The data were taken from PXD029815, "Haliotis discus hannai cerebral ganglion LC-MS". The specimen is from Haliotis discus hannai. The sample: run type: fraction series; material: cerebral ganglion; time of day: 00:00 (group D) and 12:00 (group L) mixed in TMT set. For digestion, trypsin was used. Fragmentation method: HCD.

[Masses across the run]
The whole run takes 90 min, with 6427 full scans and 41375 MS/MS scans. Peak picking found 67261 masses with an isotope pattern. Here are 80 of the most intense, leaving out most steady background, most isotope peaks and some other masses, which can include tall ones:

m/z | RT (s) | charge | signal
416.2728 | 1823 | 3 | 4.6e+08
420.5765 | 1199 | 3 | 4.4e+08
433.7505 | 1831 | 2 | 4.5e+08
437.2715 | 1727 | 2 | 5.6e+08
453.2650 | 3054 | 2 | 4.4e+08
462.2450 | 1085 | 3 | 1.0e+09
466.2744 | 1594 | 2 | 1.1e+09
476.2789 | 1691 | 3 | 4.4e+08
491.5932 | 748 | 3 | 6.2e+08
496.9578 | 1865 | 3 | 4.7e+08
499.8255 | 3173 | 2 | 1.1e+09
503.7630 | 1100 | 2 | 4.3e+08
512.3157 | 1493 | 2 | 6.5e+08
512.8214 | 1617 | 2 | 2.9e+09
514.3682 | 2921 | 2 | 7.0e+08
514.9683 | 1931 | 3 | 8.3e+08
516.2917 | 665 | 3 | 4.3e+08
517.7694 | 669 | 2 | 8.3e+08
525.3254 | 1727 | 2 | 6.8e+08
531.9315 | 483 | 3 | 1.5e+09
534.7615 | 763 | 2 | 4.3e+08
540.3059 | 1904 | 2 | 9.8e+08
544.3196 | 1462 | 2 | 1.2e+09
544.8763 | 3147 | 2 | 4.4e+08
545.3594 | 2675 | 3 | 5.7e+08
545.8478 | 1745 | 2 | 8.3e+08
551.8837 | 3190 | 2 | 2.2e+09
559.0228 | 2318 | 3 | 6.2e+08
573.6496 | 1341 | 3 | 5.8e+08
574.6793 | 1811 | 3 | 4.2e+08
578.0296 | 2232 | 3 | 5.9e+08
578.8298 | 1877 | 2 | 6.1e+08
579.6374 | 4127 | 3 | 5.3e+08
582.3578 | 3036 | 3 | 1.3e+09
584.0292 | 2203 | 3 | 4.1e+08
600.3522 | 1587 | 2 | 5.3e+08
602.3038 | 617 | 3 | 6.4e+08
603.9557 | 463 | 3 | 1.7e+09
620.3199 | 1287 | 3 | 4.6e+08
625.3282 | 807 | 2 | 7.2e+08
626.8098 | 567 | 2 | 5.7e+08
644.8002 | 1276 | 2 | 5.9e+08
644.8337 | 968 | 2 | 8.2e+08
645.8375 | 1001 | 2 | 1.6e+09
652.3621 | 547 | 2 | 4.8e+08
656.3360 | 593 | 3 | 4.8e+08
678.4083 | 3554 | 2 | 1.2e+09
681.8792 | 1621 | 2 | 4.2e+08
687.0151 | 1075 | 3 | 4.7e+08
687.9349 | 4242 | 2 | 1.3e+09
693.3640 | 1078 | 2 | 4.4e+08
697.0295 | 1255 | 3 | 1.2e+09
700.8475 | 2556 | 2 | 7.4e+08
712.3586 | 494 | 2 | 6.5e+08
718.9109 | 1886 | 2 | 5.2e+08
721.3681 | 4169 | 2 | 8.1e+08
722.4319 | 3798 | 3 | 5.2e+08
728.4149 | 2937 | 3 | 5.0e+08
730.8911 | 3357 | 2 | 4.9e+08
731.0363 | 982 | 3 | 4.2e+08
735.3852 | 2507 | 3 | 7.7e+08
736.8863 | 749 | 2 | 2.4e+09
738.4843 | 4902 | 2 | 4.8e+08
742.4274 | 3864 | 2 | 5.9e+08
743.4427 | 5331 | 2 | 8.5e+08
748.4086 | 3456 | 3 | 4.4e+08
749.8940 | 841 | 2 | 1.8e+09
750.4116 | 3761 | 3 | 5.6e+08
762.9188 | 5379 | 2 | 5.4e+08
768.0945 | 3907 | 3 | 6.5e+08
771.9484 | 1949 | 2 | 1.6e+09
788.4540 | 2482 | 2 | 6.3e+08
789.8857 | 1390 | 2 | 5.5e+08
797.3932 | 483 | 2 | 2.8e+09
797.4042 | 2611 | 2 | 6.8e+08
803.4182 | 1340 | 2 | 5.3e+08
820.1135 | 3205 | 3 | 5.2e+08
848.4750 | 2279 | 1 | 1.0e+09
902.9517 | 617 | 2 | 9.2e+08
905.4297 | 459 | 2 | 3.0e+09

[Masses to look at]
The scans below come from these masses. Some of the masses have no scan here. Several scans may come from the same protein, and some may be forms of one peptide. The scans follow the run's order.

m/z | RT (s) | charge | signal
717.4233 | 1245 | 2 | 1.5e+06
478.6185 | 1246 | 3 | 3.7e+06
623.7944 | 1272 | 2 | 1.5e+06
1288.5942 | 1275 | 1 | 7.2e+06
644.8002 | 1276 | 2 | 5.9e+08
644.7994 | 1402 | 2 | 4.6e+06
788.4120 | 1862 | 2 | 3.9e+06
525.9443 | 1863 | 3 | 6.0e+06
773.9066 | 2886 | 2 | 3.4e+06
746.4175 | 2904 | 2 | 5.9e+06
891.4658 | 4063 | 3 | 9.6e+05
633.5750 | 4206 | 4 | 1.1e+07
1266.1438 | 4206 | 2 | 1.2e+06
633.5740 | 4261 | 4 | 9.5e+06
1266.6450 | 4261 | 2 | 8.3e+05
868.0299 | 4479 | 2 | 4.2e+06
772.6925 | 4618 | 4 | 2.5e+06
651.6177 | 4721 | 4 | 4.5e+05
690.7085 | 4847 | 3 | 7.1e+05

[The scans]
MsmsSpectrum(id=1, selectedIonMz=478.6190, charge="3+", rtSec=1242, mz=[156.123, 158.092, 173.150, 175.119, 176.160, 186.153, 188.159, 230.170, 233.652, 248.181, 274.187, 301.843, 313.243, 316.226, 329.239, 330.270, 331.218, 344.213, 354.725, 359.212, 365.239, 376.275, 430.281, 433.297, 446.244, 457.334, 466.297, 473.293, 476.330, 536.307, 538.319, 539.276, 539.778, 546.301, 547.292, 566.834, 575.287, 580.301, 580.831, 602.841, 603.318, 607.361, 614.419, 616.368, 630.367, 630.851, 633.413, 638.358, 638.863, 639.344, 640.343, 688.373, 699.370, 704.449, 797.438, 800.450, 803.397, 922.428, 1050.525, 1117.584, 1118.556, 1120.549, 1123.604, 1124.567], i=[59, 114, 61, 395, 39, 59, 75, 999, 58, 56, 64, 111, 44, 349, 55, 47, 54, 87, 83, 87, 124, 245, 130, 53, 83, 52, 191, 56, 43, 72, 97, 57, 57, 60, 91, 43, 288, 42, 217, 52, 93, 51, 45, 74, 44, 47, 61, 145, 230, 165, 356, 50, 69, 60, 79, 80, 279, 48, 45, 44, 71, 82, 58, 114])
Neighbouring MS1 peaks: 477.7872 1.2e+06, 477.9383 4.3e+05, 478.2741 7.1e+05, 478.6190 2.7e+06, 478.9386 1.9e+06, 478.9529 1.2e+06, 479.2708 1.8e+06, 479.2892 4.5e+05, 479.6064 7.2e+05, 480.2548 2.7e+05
Peaks accounted for: 175.119 = y1 +R, 274.187 = y2 +V, 316.226 = y3++ +K[TMT6plex], 430.281 = y5++ +LN[Deamidated], 538.319 = y7++ +SE, 359.212 = b1 +[TMT6plex]-E, 446.244 = b2 +S, 575.287 = b3 +E, 688.373 = b4 +L, 803.397 = b5 +N[Deamidated], 580.831 = b6++ +K[TMT6plex], 630.367 = b7++ +V, 158.092 = y1-NH3, 614.419 = y3-NH3, 331.218 = a1, 547.292 = a3, 230.170 = cleaved tag
Candidates:
  [TMT6plex]-ESELN[Deamidated]K[TMT6plex]VR [99%]

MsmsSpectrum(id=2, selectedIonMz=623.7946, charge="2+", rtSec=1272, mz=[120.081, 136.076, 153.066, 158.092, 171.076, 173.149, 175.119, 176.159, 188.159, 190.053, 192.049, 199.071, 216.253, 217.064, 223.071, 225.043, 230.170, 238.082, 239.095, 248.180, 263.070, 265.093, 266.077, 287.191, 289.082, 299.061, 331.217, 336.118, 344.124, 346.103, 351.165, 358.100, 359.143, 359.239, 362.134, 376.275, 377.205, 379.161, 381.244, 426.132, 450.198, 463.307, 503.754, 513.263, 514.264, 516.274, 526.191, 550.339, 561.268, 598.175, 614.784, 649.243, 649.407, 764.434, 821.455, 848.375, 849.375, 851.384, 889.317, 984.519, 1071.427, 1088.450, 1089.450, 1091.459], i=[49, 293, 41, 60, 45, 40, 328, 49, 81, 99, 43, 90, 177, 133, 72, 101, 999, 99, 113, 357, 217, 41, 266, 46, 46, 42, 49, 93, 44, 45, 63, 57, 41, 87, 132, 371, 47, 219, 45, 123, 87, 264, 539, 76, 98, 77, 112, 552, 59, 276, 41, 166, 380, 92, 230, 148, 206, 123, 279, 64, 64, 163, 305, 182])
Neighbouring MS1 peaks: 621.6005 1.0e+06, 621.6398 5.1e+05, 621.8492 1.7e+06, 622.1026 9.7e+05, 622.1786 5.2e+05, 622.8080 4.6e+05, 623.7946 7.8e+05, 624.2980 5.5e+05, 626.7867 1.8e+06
Peaks accounted for: 376.275 = y1 +K[TMT6plex], 463.307 = y2 +S, 550.339 = y3 +S, 649.407 = y4 +V, 764.434 = y5 +D, 821.455 = y6 +G, 984.519 = y7 +Y, 263.070 = b2 +M[Oxidation]D, 426.132 = b3 +Y, 598.175 = b5 +GD, 199.071 = b2-CH4SO, 362.134 = b3-CH4SO, 614.784 = precursor-H2O++, 336.118 = internal DYG, 136.076 = immonium Y, 230.170 = cleaved tag
Candidates:
  M[Oxidation]DYGDVSSK[TMT6plex] [99%]

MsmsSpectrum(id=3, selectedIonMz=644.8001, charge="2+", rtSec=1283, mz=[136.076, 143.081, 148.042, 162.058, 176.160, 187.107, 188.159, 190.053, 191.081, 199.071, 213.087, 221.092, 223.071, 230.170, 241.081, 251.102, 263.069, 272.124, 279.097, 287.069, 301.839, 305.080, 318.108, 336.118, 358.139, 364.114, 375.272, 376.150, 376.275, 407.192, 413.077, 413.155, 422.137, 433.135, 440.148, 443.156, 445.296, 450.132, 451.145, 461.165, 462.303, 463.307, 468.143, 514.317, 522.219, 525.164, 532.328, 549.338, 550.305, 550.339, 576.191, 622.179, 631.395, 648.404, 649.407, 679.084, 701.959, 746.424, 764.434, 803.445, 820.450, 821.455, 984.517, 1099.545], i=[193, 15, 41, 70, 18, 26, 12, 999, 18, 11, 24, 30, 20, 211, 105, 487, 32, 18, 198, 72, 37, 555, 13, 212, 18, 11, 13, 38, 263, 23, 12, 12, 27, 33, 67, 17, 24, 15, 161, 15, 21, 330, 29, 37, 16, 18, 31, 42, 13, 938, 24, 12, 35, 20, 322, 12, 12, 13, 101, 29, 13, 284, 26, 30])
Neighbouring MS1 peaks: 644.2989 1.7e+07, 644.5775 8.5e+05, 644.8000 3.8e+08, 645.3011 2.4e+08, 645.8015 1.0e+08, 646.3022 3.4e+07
Against scan 2, the neutral mass is about 42.01 Da heavier. Shared peaks include scan 2's y1, y2, y3, y4, y5, y6 and y7. Shifted by that mass: scan 2's b2 to 305.080, b3 to 468.143.
Peaks accounted for: 376.275 = y1 +K[TMT6plex], 463.307 = y2 +S, 550.339 = y3 +S, 649.407 = y4 +V, 764.434 = y5 +D, 821.455 = y6 +G, 984.517 = y7 +Y, 1099.545 = y8 +D, 190.053 = b1 +[Acetyl]-M[Oxidation], 305.080 = b2 +D, 468.143 = b3 +Y, 525.164 = b4 +G, 445.296 = y2-H2O, 532.328 = y3-H2O, 631.395 = y4-H2O, 746.424 = y5-H2O, 803.445 = y6-H2O, 241.081 = b2-CH4SO, 287.069 = b2-H2O, 450.132 = b3-H2O, 461.165 = b4-CH4SO, 576.191 = b5-CH4SO, 622.179 = b5-H2O, 162.058 = a1, 440.148 = a3, 187.107 = internal VS, 221.092 = internal YG, 251.102 = internal DY-CO, 272.124 = internal GDV, 279.097 = internal DY, 336.118 = internal DYG, 451.145 = internal DYGD, 136.076 = immonium Y, 230.170 = cleaved tag
Candidates:
  [Acetyl]-M[Oxidation]DYGDVSSK[TMT6plex] [99%]

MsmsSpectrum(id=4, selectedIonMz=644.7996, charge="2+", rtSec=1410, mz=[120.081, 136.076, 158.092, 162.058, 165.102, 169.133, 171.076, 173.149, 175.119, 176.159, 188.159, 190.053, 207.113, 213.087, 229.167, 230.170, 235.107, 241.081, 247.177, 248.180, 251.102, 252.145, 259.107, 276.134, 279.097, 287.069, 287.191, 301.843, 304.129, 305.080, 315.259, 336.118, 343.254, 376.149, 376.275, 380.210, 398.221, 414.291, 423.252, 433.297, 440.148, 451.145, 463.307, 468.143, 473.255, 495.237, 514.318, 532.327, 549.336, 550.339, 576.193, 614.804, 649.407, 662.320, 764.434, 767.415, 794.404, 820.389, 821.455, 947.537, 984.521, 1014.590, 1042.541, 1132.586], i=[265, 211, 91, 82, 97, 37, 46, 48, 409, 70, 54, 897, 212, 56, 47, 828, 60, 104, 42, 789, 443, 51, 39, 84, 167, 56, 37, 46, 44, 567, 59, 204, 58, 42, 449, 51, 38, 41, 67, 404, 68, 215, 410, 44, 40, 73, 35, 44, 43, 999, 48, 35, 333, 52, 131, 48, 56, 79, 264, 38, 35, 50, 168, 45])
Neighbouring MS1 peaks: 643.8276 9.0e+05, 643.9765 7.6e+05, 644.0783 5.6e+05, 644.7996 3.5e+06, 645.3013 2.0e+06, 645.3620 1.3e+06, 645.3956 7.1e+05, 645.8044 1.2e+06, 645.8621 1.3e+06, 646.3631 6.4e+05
The same precursor as scan 3, but 2 min later. Shared peaks include that scan's b3, y1, y2, y3, y4, y5, y6 and y7.
Peaks accounted for: 376.275 = y1 +K[TMT6plex], 463.307 = y2 +S, 550.339 = y3 +S, 649.407 = y4 +V, 764.434 = y5 +D, 821.455 = y6 +G, 984.521 = y7 +Y, 190.053 = b1 +[Acetyl]-M[Oxidation], 305.080 = b2 +D, 468.143 = b3 +Y, 532.327 = y3-H2O, 241.081 = b2-CH4SO, 287.069 = b2-H2O, 576.193 = b5-CH4SO, 162.058 = a1, 440.148 = a3, 251.102 = internal DY-CO, 279.097 = internal DY, 336.118 = internal DYG, 451.145 = internal DYGD, 136.076 = immonium Y, 230.170 = cleaved tag
Candidates:
  [Acetyl]-M[Oxidation]DYGDVSSK[TMT6plex] [99%]

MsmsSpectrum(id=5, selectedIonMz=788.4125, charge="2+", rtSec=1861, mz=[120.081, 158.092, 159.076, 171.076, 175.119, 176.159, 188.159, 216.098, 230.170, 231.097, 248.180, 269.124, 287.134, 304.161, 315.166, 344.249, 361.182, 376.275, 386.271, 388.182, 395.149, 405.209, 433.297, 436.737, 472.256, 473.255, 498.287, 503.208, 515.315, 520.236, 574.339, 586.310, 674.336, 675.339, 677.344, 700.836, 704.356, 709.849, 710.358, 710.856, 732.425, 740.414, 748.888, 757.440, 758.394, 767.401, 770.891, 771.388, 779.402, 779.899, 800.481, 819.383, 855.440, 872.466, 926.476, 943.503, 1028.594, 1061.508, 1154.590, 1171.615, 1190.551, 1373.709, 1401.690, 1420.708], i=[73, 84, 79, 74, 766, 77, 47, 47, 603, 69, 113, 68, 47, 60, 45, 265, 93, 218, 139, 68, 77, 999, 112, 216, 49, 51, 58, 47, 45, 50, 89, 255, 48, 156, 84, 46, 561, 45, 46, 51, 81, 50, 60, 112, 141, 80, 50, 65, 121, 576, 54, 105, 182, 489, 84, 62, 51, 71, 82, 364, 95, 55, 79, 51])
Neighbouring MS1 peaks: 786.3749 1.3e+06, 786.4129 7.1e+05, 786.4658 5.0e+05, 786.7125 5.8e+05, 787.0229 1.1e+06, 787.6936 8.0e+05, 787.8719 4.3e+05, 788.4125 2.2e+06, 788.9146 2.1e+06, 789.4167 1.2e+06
Peaks accounted for: 175.119 = y1 +R, 304.161 = y2 +E, 405.209 = y3 +T, 520.236 = y4 +D, 704.356 = y6 +AL, 819.383 = y7 +D, 1061.508 = y9 +LE, 1190.551 = y10 +E, 386.271 = b1 +[TMT6plex]-R, 515.315 = b2 +E, 757.440 = b4 +LE, 872.466 = b5 +D, 436.737 = b5++, 943.503 = b6 +A, 472.256 = b6++, 1171.615 = b8 +LD, 586.310 = b8++, 158.092 = y1-NH3, 287.134 = y2-NH3, 388.182 = y3-NH3, 503.208 = y4-NH3, 498.287 = b2-NH3, 740.414 = b4-NH3, 855.440 = b5-NH3, 926.476 = b6-NH3, 1154.590 = b8-NH3, 779.402 = precursor-H2O++, 779.899 = precursor-NH3++, 231.097 = internal TE, 230.170 = cleaved tag
Candidates:
  [TMT6plex]-RELEDALDTER [99%]

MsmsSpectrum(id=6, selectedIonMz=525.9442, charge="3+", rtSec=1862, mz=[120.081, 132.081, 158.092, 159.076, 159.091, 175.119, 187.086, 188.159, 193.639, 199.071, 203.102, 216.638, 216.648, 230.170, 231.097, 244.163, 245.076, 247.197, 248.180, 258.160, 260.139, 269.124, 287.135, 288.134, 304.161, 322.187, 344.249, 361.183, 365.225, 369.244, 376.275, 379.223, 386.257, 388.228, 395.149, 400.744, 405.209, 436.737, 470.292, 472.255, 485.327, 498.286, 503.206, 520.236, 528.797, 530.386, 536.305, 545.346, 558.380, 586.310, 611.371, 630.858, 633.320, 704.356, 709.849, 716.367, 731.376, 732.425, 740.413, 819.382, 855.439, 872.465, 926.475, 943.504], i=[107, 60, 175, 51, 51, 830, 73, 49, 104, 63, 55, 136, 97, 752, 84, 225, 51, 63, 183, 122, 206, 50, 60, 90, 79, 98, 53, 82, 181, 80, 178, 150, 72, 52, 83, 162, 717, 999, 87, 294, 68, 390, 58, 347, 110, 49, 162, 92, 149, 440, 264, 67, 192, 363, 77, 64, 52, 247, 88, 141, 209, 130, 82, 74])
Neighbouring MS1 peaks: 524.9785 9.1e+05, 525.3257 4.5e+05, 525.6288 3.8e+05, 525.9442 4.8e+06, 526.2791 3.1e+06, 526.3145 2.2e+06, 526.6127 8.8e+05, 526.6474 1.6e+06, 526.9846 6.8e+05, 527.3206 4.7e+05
The same neutral mass as scan 5, at another charge and at about the same time. Recurring here: that scan's b6++, b8++, y1, y2, y3, y4, y6 and y7.
Peaks accounted for: 175.119 = y1 +R, 304.161 = y2 +E, 405.209 = y3 +T, 520.236 = y4 +D, 633.320 = y5 +L, 704.356 = y6 +A, 819.382 = y7 +D, 193.639 = b1++ +[TMT6plex]-R, 258.160 = b2++ +E, 379.223 = b4++ +LE, 872.465 = b5 +D, 436.737 = b5++, 943.504 = b6 +A, 472.255 = b6++, 528.797 = b7++ +L, 586.310 = b8++ +D, 158.092 = y1-NH3, 287.135 = y2-NH3, 503.206 = y4-NH3, 498.286 = b2-NH3, 611.371 = b3-NH3, 740.413 = b4-NH3, 855.439 = b5-NH3, 926.475 = b6-NH3, 203.102 = internal TE-CO, 231.097 = internal TE, 245.076 = internal ED, 230.170 = cleaved tag
Candidates:
  [TMT6plex]-RELEDALDTER [99%]

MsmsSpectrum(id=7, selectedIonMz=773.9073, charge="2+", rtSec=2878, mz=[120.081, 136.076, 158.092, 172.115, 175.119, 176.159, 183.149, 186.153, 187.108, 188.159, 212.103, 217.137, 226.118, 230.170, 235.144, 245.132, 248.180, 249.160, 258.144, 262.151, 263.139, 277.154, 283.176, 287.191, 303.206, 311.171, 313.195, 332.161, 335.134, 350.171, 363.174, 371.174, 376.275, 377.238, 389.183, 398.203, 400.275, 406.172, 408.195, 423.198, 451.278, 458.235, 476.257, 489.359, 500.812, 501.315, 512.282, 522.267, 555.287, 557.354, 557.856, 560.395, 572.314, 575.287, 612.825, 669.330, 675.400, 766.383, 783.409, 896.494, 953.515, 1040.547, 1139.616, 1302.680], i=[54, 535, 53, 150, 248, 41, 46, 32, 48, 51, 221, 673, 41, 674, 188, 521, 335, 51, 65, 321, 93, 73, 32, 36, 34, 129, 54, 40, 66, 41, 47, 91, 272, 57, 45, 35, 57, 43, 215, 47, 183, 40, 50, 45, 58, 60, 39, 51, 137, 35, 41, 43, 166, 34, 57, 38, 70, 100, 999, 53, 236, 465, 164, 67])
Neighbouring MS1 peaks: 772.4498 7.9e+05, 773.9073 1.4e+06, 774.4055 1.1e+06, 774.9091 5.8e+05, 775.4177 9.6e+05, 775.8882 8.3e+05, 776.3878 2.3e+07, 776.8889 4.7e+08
Peaks accounted for: 175.119 = y1 +R, 262.151 = y2 +S, 572.314 = y5 +PNV, 783.409 = y7 +PN, 896.494 = y8 +I, 953.515 = y9 +G, 1040.547 = y10 +S, 1139.616 = y11 +V, 1302.680 = y12 +Y, 245.132 = b2 +ML, 408.195 = b3 +Y, 158.092 = y1-NH3, 458.235 = y4-NH3, 555.287 = y5-NH3, 669.330 = y6-NH3, 766.383 = y7-NH3, 217.137 = a2, 187.108 = internal VS, 212.103 = internal PN, 235.144 = internal YV-CO, 249.160 = internal LY-CO, 258.144 = internal SGI, 263.139 = internal YV, 277.154 = internal LY, 311.171 = internal PNV, 332.161 = internal YVS-H2O, 350.171 = internal YVS, 398.203 = internal PNVS, 423.198 = internal PNPN, 522.267 = internal PNPNV, 136.076 = immonium Y
Candidates:
  MLYVSGIPNPNVSR [99%]

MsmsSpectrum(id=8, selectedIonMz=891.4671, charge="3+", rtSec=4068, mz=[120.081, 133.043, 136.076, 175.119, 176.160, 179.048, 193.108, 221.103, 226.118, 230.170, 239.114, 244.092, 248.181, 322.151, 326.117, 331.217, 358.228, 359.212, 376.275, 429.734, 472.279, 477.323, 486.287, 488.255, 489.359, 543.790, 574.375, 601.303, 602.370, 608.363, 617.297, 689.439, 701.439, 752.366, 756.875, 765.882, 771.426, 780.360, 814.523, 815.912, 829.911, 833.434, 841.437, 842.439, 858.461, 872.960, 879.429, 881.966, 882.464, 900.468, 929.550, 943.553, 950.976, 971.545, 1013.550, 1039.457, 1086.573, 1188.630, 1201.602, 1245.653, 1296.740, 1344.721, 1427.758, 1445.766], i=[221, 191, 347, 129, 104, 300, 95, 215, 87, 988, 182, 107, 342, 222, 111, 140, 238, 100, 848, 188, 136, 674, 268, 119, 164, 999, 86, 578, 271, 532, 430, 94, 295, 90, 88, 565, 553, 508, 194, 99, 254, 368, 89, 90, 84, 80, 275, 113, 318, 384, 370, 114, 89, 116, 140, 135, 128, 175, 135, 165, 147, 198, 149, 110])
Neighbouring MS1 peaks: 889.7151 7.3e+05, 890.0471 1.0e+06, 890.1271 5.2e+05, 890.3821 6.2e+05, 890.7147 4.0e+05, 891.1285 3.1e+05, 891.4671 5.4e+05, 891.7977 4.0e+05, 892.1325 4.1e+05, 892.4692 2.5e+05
Peaks accounted for: 376.275 = y1 +K[TMT6plex], 477.323 = y2 +T, 608.363 = y3 +M, 771.426 = y4 +Y, 900.468 = y5 +E, 1013.550 = y6 +L, 858.461 = b5, 429.734 = b5++, 971.545 = b6 +I, 1086.573 = b7 +N[Deamidated], 543.790 = b7++, 1201.602 = b8 +D, 601.303 = b8++, 765.882 = b11++ +LTD, 829.911 = b12++ +Q, 950.976 = b14++ +LE, 882.464 = y5-H2O, 841.437 = b5-NH3, 756.875 = b11-H2O++, 943.553 = a6, 244.092 = internal DQ, 136.076 = immonium Y, 230.170 = cleaved tag, 842.439 = b5-NH3 iso1
Candidates:
  [TMT6plex]-RNQETIN[Deamidated]DLTDQLEYMTK[TMT6plex] selected as M+1 [90%]

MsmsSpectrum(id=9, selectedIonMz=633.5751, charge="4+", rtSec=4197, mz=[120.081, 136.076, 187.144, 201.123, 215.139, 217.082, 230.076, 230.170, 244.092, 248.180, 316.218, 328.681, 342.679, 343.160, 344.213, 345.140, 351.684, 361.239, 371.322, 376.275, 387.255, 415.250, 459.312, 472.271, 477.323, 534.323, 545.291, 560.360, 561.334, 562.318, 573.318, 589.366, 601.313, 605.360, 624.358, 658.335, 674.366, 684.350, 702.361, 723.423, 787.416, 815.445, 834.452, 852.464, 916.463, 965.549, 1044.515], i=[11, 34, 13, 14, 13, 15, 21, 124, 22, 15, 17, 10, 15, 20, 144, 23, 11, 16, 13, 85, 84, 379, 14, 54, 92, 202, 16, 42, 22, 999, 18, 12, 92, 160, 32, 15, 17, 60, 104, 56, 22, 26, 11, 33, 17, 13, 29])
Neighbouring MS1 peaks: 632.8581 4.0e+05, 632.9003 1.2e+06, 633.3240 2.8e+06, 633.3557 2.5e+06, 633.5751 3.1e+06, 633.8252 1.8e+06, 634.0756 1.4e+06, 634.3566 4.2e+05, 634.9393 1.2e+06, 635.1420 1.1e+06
Peaks accounted for: 376.275 = y1 +K[TMT6plex], 477.323 = y2 +T, 624.358 = y3 +M[Oxidation], 787.416 = y4 +Y, 916.463 = y5 +E, 344.213 = b1 +[TMT6plex]-N, 472.271 = b2 +Q, 601.313 = b3 +E, 702.361 = b4 +T, 815.445 = b5 +I, 1044.515 = b7 +ND, 459.312 = y2-H2O, 560.360 = y3-CH4SO, 723.423 = y4-CH4SO, 852.464 = y5-CH4SO, 965.549 = y6-CH4SO, 684.350 = b4-H2O, 316.218 = a1, 573.318 = a3, 674.366 = a4, 343.160 = internal IND, 345.140 = internal TDQ, 136.076 = immonium Y, 230.170 = cleaved tag
Candidates:
  [TMT6plex]-NQETINDLTDQLEYM[Oxidation]TK[TMT6plex] selected as M+1 [99%]

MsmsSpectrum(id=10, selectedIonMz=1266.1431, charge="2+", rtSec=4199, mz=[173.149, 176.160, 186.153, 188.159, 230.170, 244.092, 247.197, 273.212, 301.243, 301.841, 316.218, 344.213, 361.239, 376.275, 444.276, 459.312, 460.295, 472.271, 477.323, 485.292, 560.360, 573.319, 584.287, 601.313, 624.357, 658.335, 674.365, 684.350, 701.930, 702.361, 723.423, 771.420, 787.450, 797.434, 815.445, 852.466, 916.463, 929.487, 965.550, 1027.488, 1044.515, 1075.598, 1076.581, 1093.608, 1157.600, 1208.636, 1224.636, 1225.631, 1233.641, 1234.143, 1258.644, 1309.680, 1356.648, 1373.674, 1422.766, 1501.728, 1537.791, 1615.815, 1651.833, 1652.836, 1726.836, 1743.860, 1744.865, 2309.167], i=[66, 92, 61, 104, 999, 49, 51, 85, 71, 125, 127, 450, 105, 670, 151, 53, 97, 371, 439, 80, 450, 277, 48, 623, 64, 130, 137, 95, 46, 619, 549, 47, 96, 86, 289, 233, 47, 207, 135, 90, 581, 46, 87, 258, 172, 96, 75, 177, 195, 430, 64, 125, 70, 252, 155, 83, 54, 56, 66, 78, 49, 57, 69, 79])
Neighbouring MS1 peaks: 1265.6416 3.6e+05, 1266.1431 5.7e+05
Peaks accounted for: 376.275 = y1 +K[TMT6plex], 477.323 = y2 +T, 624.357 = y3 +M[Oxidation], 916.463 = y5 +EY, 344.213 = b1 +[TMT6plex]-N, 472.271 = b2 +Q, 601.313 = b3 +E, 702.361 = b4 +T, 815.445 = b5 +I, 929.487 = b6 +N, 1044.515 = b7 +D, 1157.600 = b8 +L, 1258.644 = b9 +T, 1373.674 = b10 +D, 1501.728 = b11 +Q, 1743.860 = b13 +LE, 459.312 = y2-H2O, 460.295 = y2-NH3, 560.360 = y3-CH4SO, 723.423 = y4-CH4SO, 852.466 = y5-CH4SO, 965.550 = y6-CH4SO, 1093.608 = y7-CH4SO, 1208.636 = y8-CH4SO, 1309.680 = y9-CH4SO, 1422.766 = y10-CH4SO, 1537.791 = y11-CH4SO, 1651.833 = y12-CH4SO, 584.287 = b3-NH3, 684.350 = b4-H2O, 797.434 = b5-H2O, 1027.488 = b7-NH3, 1356.648 = b10-NH3, 1726.836 = b13-NH3, 316.218 = a1, 444.276 = a2, 573.319 = a3, 674.365 = a4, 787.450 = a5, 1233.641 = precursor-CH4SO++, 244.092 = internal DQ, 230.170 = cleaved tag, 1234.143 = precursor-CH4SO++ iso1, 1652.836 = y12-CH4SO iso1, 1744.865 = b13 iso1
Candidates:
  [TMT6plex]-NQETINDLTDQLEYM[Oxidation]TK[TMT6plex] selected as M+1 [99%]

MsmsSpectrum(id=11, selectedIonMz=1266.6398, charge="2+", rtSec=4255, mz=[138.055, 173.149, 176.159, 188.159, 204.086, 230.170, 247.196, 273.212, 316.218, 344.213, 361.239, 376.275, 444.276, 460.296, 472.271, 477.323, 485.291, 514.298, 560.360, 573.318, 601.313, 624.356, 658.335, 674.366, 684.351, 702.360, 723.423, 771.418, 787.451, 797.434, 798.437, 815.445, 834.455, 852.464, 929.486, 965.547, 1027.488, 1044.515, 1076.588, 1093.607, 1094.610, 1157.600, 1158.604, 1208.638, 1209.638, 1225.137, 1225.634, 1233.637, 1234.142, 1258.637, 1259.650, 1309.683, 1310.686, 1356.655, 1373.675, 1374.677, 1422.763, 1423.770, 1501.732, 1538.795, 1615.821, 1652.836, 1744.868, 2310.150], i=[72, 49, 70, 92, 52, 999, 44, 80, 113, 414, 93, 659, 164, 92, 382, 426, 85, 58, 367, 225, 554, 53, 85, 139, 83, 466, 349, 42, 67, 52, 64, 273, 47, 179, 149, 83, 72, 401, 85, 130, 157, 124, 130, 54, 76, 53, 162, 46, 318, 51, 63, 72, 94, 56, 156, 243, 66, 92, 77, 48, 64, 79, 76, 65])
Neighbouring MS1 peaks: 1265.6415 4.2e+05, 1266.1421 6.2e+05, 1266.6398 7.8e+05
Peaks accounted for: 376.275 = y1 +K[TMT6plex], 477.323 = y2 +T, 624.356 = y3 +M[Oxidation], 1374.677 = y9, 344.213 = b1 +[TMT6plex]-N, 472.271 = b2 +Q, 601.313 = b3 +E, 702.360 = b4 +T, 815.445 = b5 +I, 929.486 = b6 +N, 1044.515 = b7 +D, 1157.600 = b8 +L, 1258.637 = b9 +T, 1373.675 = b10 +D, 460.296 = y2-NH3, 560.360 = y3-CH4SO, 723.423 = y4-CH4SO, 852.464 = y5-CH4SO, 965.547 = y6-CH4SO, 684.351 = b4-H2O, 797.434 = b5-H2O, 1027.488 = b7-NH3, 1356.655 = b10-NH3, 316.218 = a1, 444.276 = a2, 573.318 = a3, 674.366 = a4, 787.451 = a5, 230.170 = cleaved tag, 798.437 = b5-H2O iso1, 1158.604 = b8 iso1, 1259.650 = b9 iso1
Candidates:
  [TMT6plex]-NQETINDLTDQ[Deamidated]LEYM[Oxidation]TK[TMT6plex] selected as M+1 [90%]

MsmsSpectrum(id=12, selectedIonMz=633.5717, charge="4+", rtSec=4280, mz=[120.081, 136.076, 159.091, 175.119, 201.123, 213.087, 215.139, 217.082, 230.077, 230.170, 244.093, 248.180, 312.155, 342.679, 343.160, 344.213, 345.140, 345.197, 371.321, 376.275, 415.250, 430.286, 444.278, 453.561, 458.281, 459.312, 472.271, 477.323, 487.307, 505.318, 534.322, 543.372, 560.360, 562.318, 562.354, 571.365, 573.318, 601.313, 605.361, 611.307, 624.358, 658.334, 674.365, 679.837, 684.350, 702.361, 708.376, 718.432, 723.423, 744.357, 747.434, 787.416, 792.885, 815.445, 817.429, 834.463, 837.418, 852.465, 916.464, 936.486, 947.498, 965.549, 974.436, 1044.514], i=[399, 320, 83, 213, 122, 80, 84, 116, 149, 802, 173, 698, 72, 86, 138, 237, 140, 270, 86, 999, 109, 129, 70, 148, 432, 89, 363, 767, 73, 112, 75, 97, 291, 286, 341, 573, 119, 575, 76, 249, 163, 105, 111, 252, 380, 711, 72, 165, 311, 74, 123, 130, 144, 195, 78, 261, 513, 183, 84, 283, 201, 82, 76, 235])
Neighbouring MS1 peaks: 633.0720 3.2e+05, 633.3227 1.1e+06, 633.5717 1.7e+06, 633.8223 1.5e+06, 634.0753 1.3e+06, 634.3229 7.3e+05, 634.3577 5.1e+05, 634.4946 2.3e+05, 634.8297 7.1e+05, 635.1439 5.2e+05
Peaks accounted for: 376.275 = y1 +K[TMT6plex], 477.323 = y2 +T, 624.358 = y3 +M[Oxidation], 787.416 = y4 +Y, 916.464 = y5 +E, 344.213 = b1 +[TMT6plex]-N, 472.271 = b2 +Q, 601.313 = b3 +E, 702.361 = b4 +T, 815.445 = b5 +I, 1044.514 = b7 +ND, 459.312 = y2-H2O, 560.360 = y3-CH4SO, 723.423 = y4-CH4SO, 852.465 = y5-CH4SO, 965.549 = y6-CH4SO, 792.885 = y11-H2O++, 684.350 = b4-H2O, 444.278 = a2, 573.318 = a3, 674.365 = a4, 343.160 = internal IND, 136.076 = immonium Y, 230.170 = cleaved tag
Candidates:
  [TMT6plex]-NQETINDLTDQ[Deamidated]LEYM[Oxidation]TK[TMT6plex] [55%]
  [TMT6plex]-NQETINDLTDQLEYM[Oxidation]TK[TMT6plex] selected as M+1 [30%]

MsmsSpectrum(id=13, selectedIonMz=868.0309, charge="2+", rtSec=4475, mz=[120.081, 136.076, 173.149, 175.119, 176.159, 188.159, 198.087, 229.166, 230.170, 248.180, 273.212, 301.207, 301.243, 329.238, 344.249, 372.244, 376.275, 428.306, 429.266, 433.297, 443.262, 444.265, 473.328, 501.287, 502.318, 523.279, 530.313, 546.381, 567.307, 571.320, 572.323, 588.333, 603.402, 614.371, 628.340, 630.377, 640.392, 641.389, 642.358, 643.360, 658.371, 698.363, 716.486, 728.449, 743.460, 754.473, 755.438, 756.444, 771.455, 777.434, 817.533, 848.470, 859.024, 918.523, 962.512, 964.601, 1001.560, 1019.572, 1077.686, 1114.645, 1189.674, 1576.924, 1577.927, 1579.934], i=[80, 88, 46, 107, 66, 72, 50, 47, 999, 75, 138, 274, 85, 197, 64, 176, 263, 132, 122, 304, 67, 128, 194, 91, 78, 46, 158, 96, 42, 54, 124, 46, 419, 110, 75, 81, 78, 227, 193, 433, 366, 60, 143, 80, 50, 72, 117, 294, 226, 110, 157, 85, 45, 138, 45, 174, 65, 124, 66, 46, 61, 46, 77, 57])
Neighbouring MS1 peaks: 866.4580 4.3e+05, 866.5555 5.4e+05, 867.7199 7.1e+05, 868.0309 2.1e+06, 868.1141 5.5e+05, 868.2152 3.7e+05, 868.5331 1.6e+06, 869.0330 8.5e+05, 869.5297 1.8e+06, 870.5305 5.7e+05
Peaks accounted for: 376.275 = y1 +K[TMT6plex], 433.297 = y2 +G, 546.381 = y3 +I, 817.533 = y6 +ASL, 964.601 = y7 +F, 771.455 = b5, 918.523 = b6 +F, 1189.674 = b9 +ASL, 743.460 = a5, 859.024 = precursor-H2O++, 120.081 = immonium F, 230.170 = cleaved tag
Candidates:
  ALNDK[TMT6plex]FASLIGK[TMT6plex] [75%]

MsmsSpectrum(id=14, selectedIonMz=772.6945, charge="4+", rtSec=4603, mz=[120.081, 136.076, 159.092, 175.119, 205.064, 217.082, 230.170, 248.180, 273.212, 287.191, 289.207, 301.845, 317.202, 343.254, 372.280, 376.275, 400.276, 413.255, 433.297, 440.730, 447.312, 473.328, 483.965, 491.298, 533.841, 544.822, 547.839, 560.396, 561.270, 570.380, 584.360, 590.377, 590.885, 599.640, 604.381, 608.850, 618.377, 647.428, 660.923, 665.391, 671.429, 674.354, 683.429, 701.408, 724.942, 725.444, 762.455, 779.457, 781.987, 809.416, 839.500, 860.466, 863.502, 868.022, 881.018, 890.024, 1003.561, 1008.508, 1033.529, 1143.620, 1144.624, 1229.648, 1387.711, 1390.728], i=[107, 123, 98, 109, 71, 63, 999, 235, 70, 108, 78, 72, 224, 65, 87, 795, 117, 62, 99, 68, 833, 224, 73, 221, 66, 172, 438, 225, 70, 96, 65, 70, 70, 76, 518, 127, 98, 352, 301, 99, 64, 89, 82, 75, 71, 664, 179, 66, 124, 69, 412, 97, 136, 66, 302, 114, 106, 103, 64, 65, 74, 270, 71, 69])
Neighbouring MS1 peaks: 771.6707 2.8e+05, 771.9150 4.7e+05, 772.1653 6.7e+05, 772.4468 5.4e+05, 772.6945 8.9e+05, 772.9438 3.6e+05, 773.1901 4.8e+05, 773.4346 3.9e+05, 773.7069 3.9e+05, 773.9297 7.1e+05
Peaks accounted for: 376.275 = y1 +K[TMT6plex], 447.312 = y2 +A, 560.396 = y3 +L, 647.428 = y4 +S, 762.455 = y5 +D, 863.502 = y6 +T, 491.298 = b4++, 547.839 = b5++ +L, 604.381 = b6++ +I, 660.923 = b7++ +I, 725.444 = b8++ +E, 483.965 = b8+++, 781.987 = b9++ +I, 839.500 = b10++ +D, 890.024 = b11++ +T, 1003.561 = y8-CH4SO, 881.018 = b11-H2O++, 205.064 = internal GM[Oxidation], 217.082 = internal DT, 230.170 = cleaved tag
Candidates:
  [TMT6plex]-EK[TMT6plex]HQLIIEIDTLQGM[Oxidation]TDSLAK[TMT6plex] selected as M+1 [98%]

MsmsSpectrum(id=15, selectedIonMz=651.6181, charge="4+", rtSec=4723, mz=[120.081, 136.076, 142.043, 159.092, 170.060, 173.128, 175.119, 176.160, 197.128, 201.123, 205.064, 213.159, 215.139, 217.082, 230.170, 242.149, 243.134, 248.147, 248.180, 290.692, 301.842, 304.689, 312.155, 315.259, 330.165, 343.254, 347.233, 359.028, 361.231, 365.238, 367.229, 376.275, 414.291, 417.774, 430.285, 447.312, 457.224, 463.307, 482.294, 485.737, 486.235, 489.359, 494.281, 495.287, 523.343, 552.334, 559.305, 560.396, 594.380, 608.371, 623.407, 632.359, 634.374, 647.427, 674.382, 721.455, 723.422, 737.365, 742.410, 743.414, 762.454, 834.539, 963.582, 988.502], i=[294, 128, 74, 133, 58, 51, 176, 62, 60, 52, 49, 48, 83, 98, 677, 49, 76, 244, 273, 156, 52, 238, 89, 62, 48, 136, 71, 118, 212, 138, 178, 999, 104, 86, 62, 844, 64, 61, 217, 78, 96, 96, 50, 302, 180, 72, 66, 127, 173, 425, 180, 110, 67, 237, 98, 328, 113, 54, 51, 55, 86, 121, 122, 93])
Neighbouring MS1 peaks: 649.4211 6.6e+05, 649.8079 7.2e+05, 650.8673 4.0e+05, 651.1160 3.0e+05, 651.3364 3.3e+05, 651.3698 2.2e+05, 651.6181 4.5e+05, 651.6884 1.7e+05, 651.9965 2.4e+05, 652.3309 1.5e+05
Peaks accounted for: 376.275 = y1 +K[TMT6plex], 447.312 = y2 +A, 560.396 = y3 +L, 647.427 = y4 +S, 762.454 = y5 +D, 559.305 = y18++++, 367.229 = b1 +[TMT6plex]-H, 495.287 = b2 +Q, 248.147 = b2++, 608.371 = b3 +L, 304.689 = b3++, 721.455 = b4 +I, 361.231 = b4++, 834.539 = b5 +I, 417.774 = b5++, 963.582 = b6 +E, 482.294 = b6++, 430.285 = y2-NH3, 173.128 = internal SL-CO, 197.128 = internal TL-H2O, 201.123 = internal SL, 205.064 = internal GM[Oxidation], 215.139 = internal TL, 217.082 = internal DT, 242.149 = internal QL, 243.134 = internal IE, 312.155 = internal IDT-H2O, 330.165 = internal IDT, 230.170 = cleaved tag
Candidates:
  [TMT6plex]-HQLIIEIDTLQGM[Oxidation]TDSLAK[TMT6plex] selected as M+3 [99%]

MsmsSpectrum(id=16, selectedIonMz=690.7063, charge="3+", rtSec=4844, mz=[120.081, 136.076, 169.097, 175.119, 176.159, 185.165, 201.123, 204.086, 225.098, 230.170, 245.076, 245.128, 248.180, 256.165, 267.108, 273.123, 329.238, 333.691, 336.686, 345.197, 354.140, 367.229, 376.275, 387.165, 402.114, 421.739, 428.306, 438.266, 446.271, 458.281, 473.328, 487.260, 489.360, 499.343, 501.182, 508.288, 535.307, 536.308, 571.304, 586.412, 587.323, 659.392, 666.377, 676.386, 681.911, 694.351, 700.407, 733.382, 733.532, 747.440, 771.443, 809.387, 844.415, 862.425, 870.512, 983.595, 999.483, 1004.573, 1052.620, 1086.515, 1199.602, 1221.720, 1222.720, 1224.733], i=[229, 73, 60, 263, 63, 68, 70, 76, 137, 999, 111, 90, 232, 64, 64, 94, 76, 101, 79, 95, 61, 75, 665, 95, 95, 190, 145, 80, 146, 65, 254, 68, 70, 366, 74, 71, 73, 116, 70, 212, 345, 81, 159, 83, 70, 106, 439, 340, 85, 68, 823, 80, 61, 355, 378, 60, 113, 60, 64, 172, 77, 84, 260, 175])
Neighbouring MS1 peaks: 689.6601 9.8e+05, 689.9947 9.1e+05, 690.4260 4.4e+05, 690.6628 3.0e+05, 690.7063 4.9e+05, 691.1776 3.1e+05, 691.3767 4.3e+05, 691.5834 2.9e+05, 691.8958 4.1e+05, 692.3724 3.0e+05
Peaks accounted for: 175.119 = y1 +R, 446.271 = y4 +ASL, 733.382 = y7 +SAE, 862.425 = y8 +E, 999.483 = y9 +H, 1086.515 = y10 +S, 1199.602 = y11 +I, 345.197 = b1 +[TMT6plex]-D, 458.281 = b2 +L, 587.323 = b3 +E, 700.407 = b4 +L, 771.443 = b5 +A, 870.512 = b6 +V, 983.595 = b7 +I, 844.415 = y8-H2O, 1052.620 = b8-H2O, 354.140 = internal SHE, 230.170 = cleaved tag
Candidates:
  [TMT6plex]-DLELAVISHESAEASLR selected as M+1 [99%]

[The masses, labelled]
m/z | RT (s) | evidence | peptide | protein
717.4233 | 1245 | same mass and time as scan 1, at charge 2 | [TMT6plex]-ESELN[Deamidated]K[TMT6plex]VR | Paramyosin (A0A286QYA2)
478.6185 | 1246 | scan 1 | [TMT6plex]-ESELN[Deamidated]K[TMT6plex]VR | Paramyosin (A0A286QYA2)
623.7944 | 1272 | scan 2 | M[Oxidation]DYGDVSSK[TMT6plex] | Paramyosin (A0A286QYA2)
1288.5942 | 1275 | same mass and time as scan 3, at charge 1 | [Acetyl]-M[Oxidation]DYGDVSSK[TMT6plex] | Paramyosin (A0A286QYA2)
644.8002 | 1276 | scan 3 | [Acetyl]-M[Oxidation]DYGDVSSK[TMT6plex] | Paramyosin (A0A286QYA2)
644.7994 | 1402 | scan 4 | [Acetyl]-M[Oxidation]DYGDVSSK[TMT6plex] | Paramyosin (A0A286QYA2)
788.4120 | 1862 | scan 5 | [TMT6plex]-RELEDALDTER | Paramyosin (A0A286QYA2)
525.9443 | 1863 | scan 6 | [TMT6plex]-RELEDALDTER | Paramyosin (A0A286QYA2)
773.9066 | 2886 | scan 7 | MLYVSGIPNPNVSR | Galectin (A3FKF6)
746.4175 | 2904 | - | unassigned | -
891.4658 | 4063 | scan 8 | [TMT6plex]-RNQETIN[Deamidated]DLTDQLEYMTK[TMT6plex] selected as M+1 | Paramyosin (A0A286QYA2)
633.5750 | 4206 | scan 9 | [TMT6plex]-NQETINDLTDQLEYM[Oxidation]TK[TMT6plex] selected as M+1 | Paramyosin (A0A286QYA2)
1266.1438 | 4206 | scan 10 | [TMT6plex]-NQETINDLTDQLEYM[Oxidation]TK[TMT6plex] selected as M+1 | Paramyosin (A0A286QYA2)
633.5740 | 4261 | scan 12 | [TMT6plex]-NQETINDLTDQ[Deamidated]LEYM[Oxidation]TK[TMT6plex] (uncertain) | Paramyosin (A0A286QYA2)
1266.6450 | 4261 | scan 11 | [TMT6plex]-NQETINDLTDQ[Deamidated]LEYM[Oxidation]TK[TMT6plex] selected as M+1 | Paramyosin (A0A286QYA2)
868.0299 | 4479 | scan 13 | ALNDK[TMT6plex]FASLIGK[TMT6plex] (uncertain) | -
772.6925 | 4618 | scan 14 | [TMT6plex]-EK[TMT6plex]HQLIIEIDTLQGM[Oxidation]TDSLAK[TMT6plex] selected as M+1 | Paramyosin (A0A286QYA2)
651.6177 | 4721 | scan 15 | [TMT6plex]-HQLIIEIDTLQGM[Oxidation]TDSLAK[TMT6plex] selected as M+3 | Paramyosin (A0A286QYA2)
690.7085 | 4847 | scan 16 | [TMT6plex]-DLELAVISHESAEASLR selected as M+1 | Paramyosin (A0A286QYA2)

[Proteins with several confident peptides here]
- Scans 1, 2, 3, 4, 5, 6, 8, 9, 10, 11, 12, 14, 15 and 16: 8 peptides of Paramyosin (A0A286QYA2, Haliotis discus). These scans cover residues 1-9, 38-48, 90-97, 99-115, 117-134 and 142-162 of its 860 residues.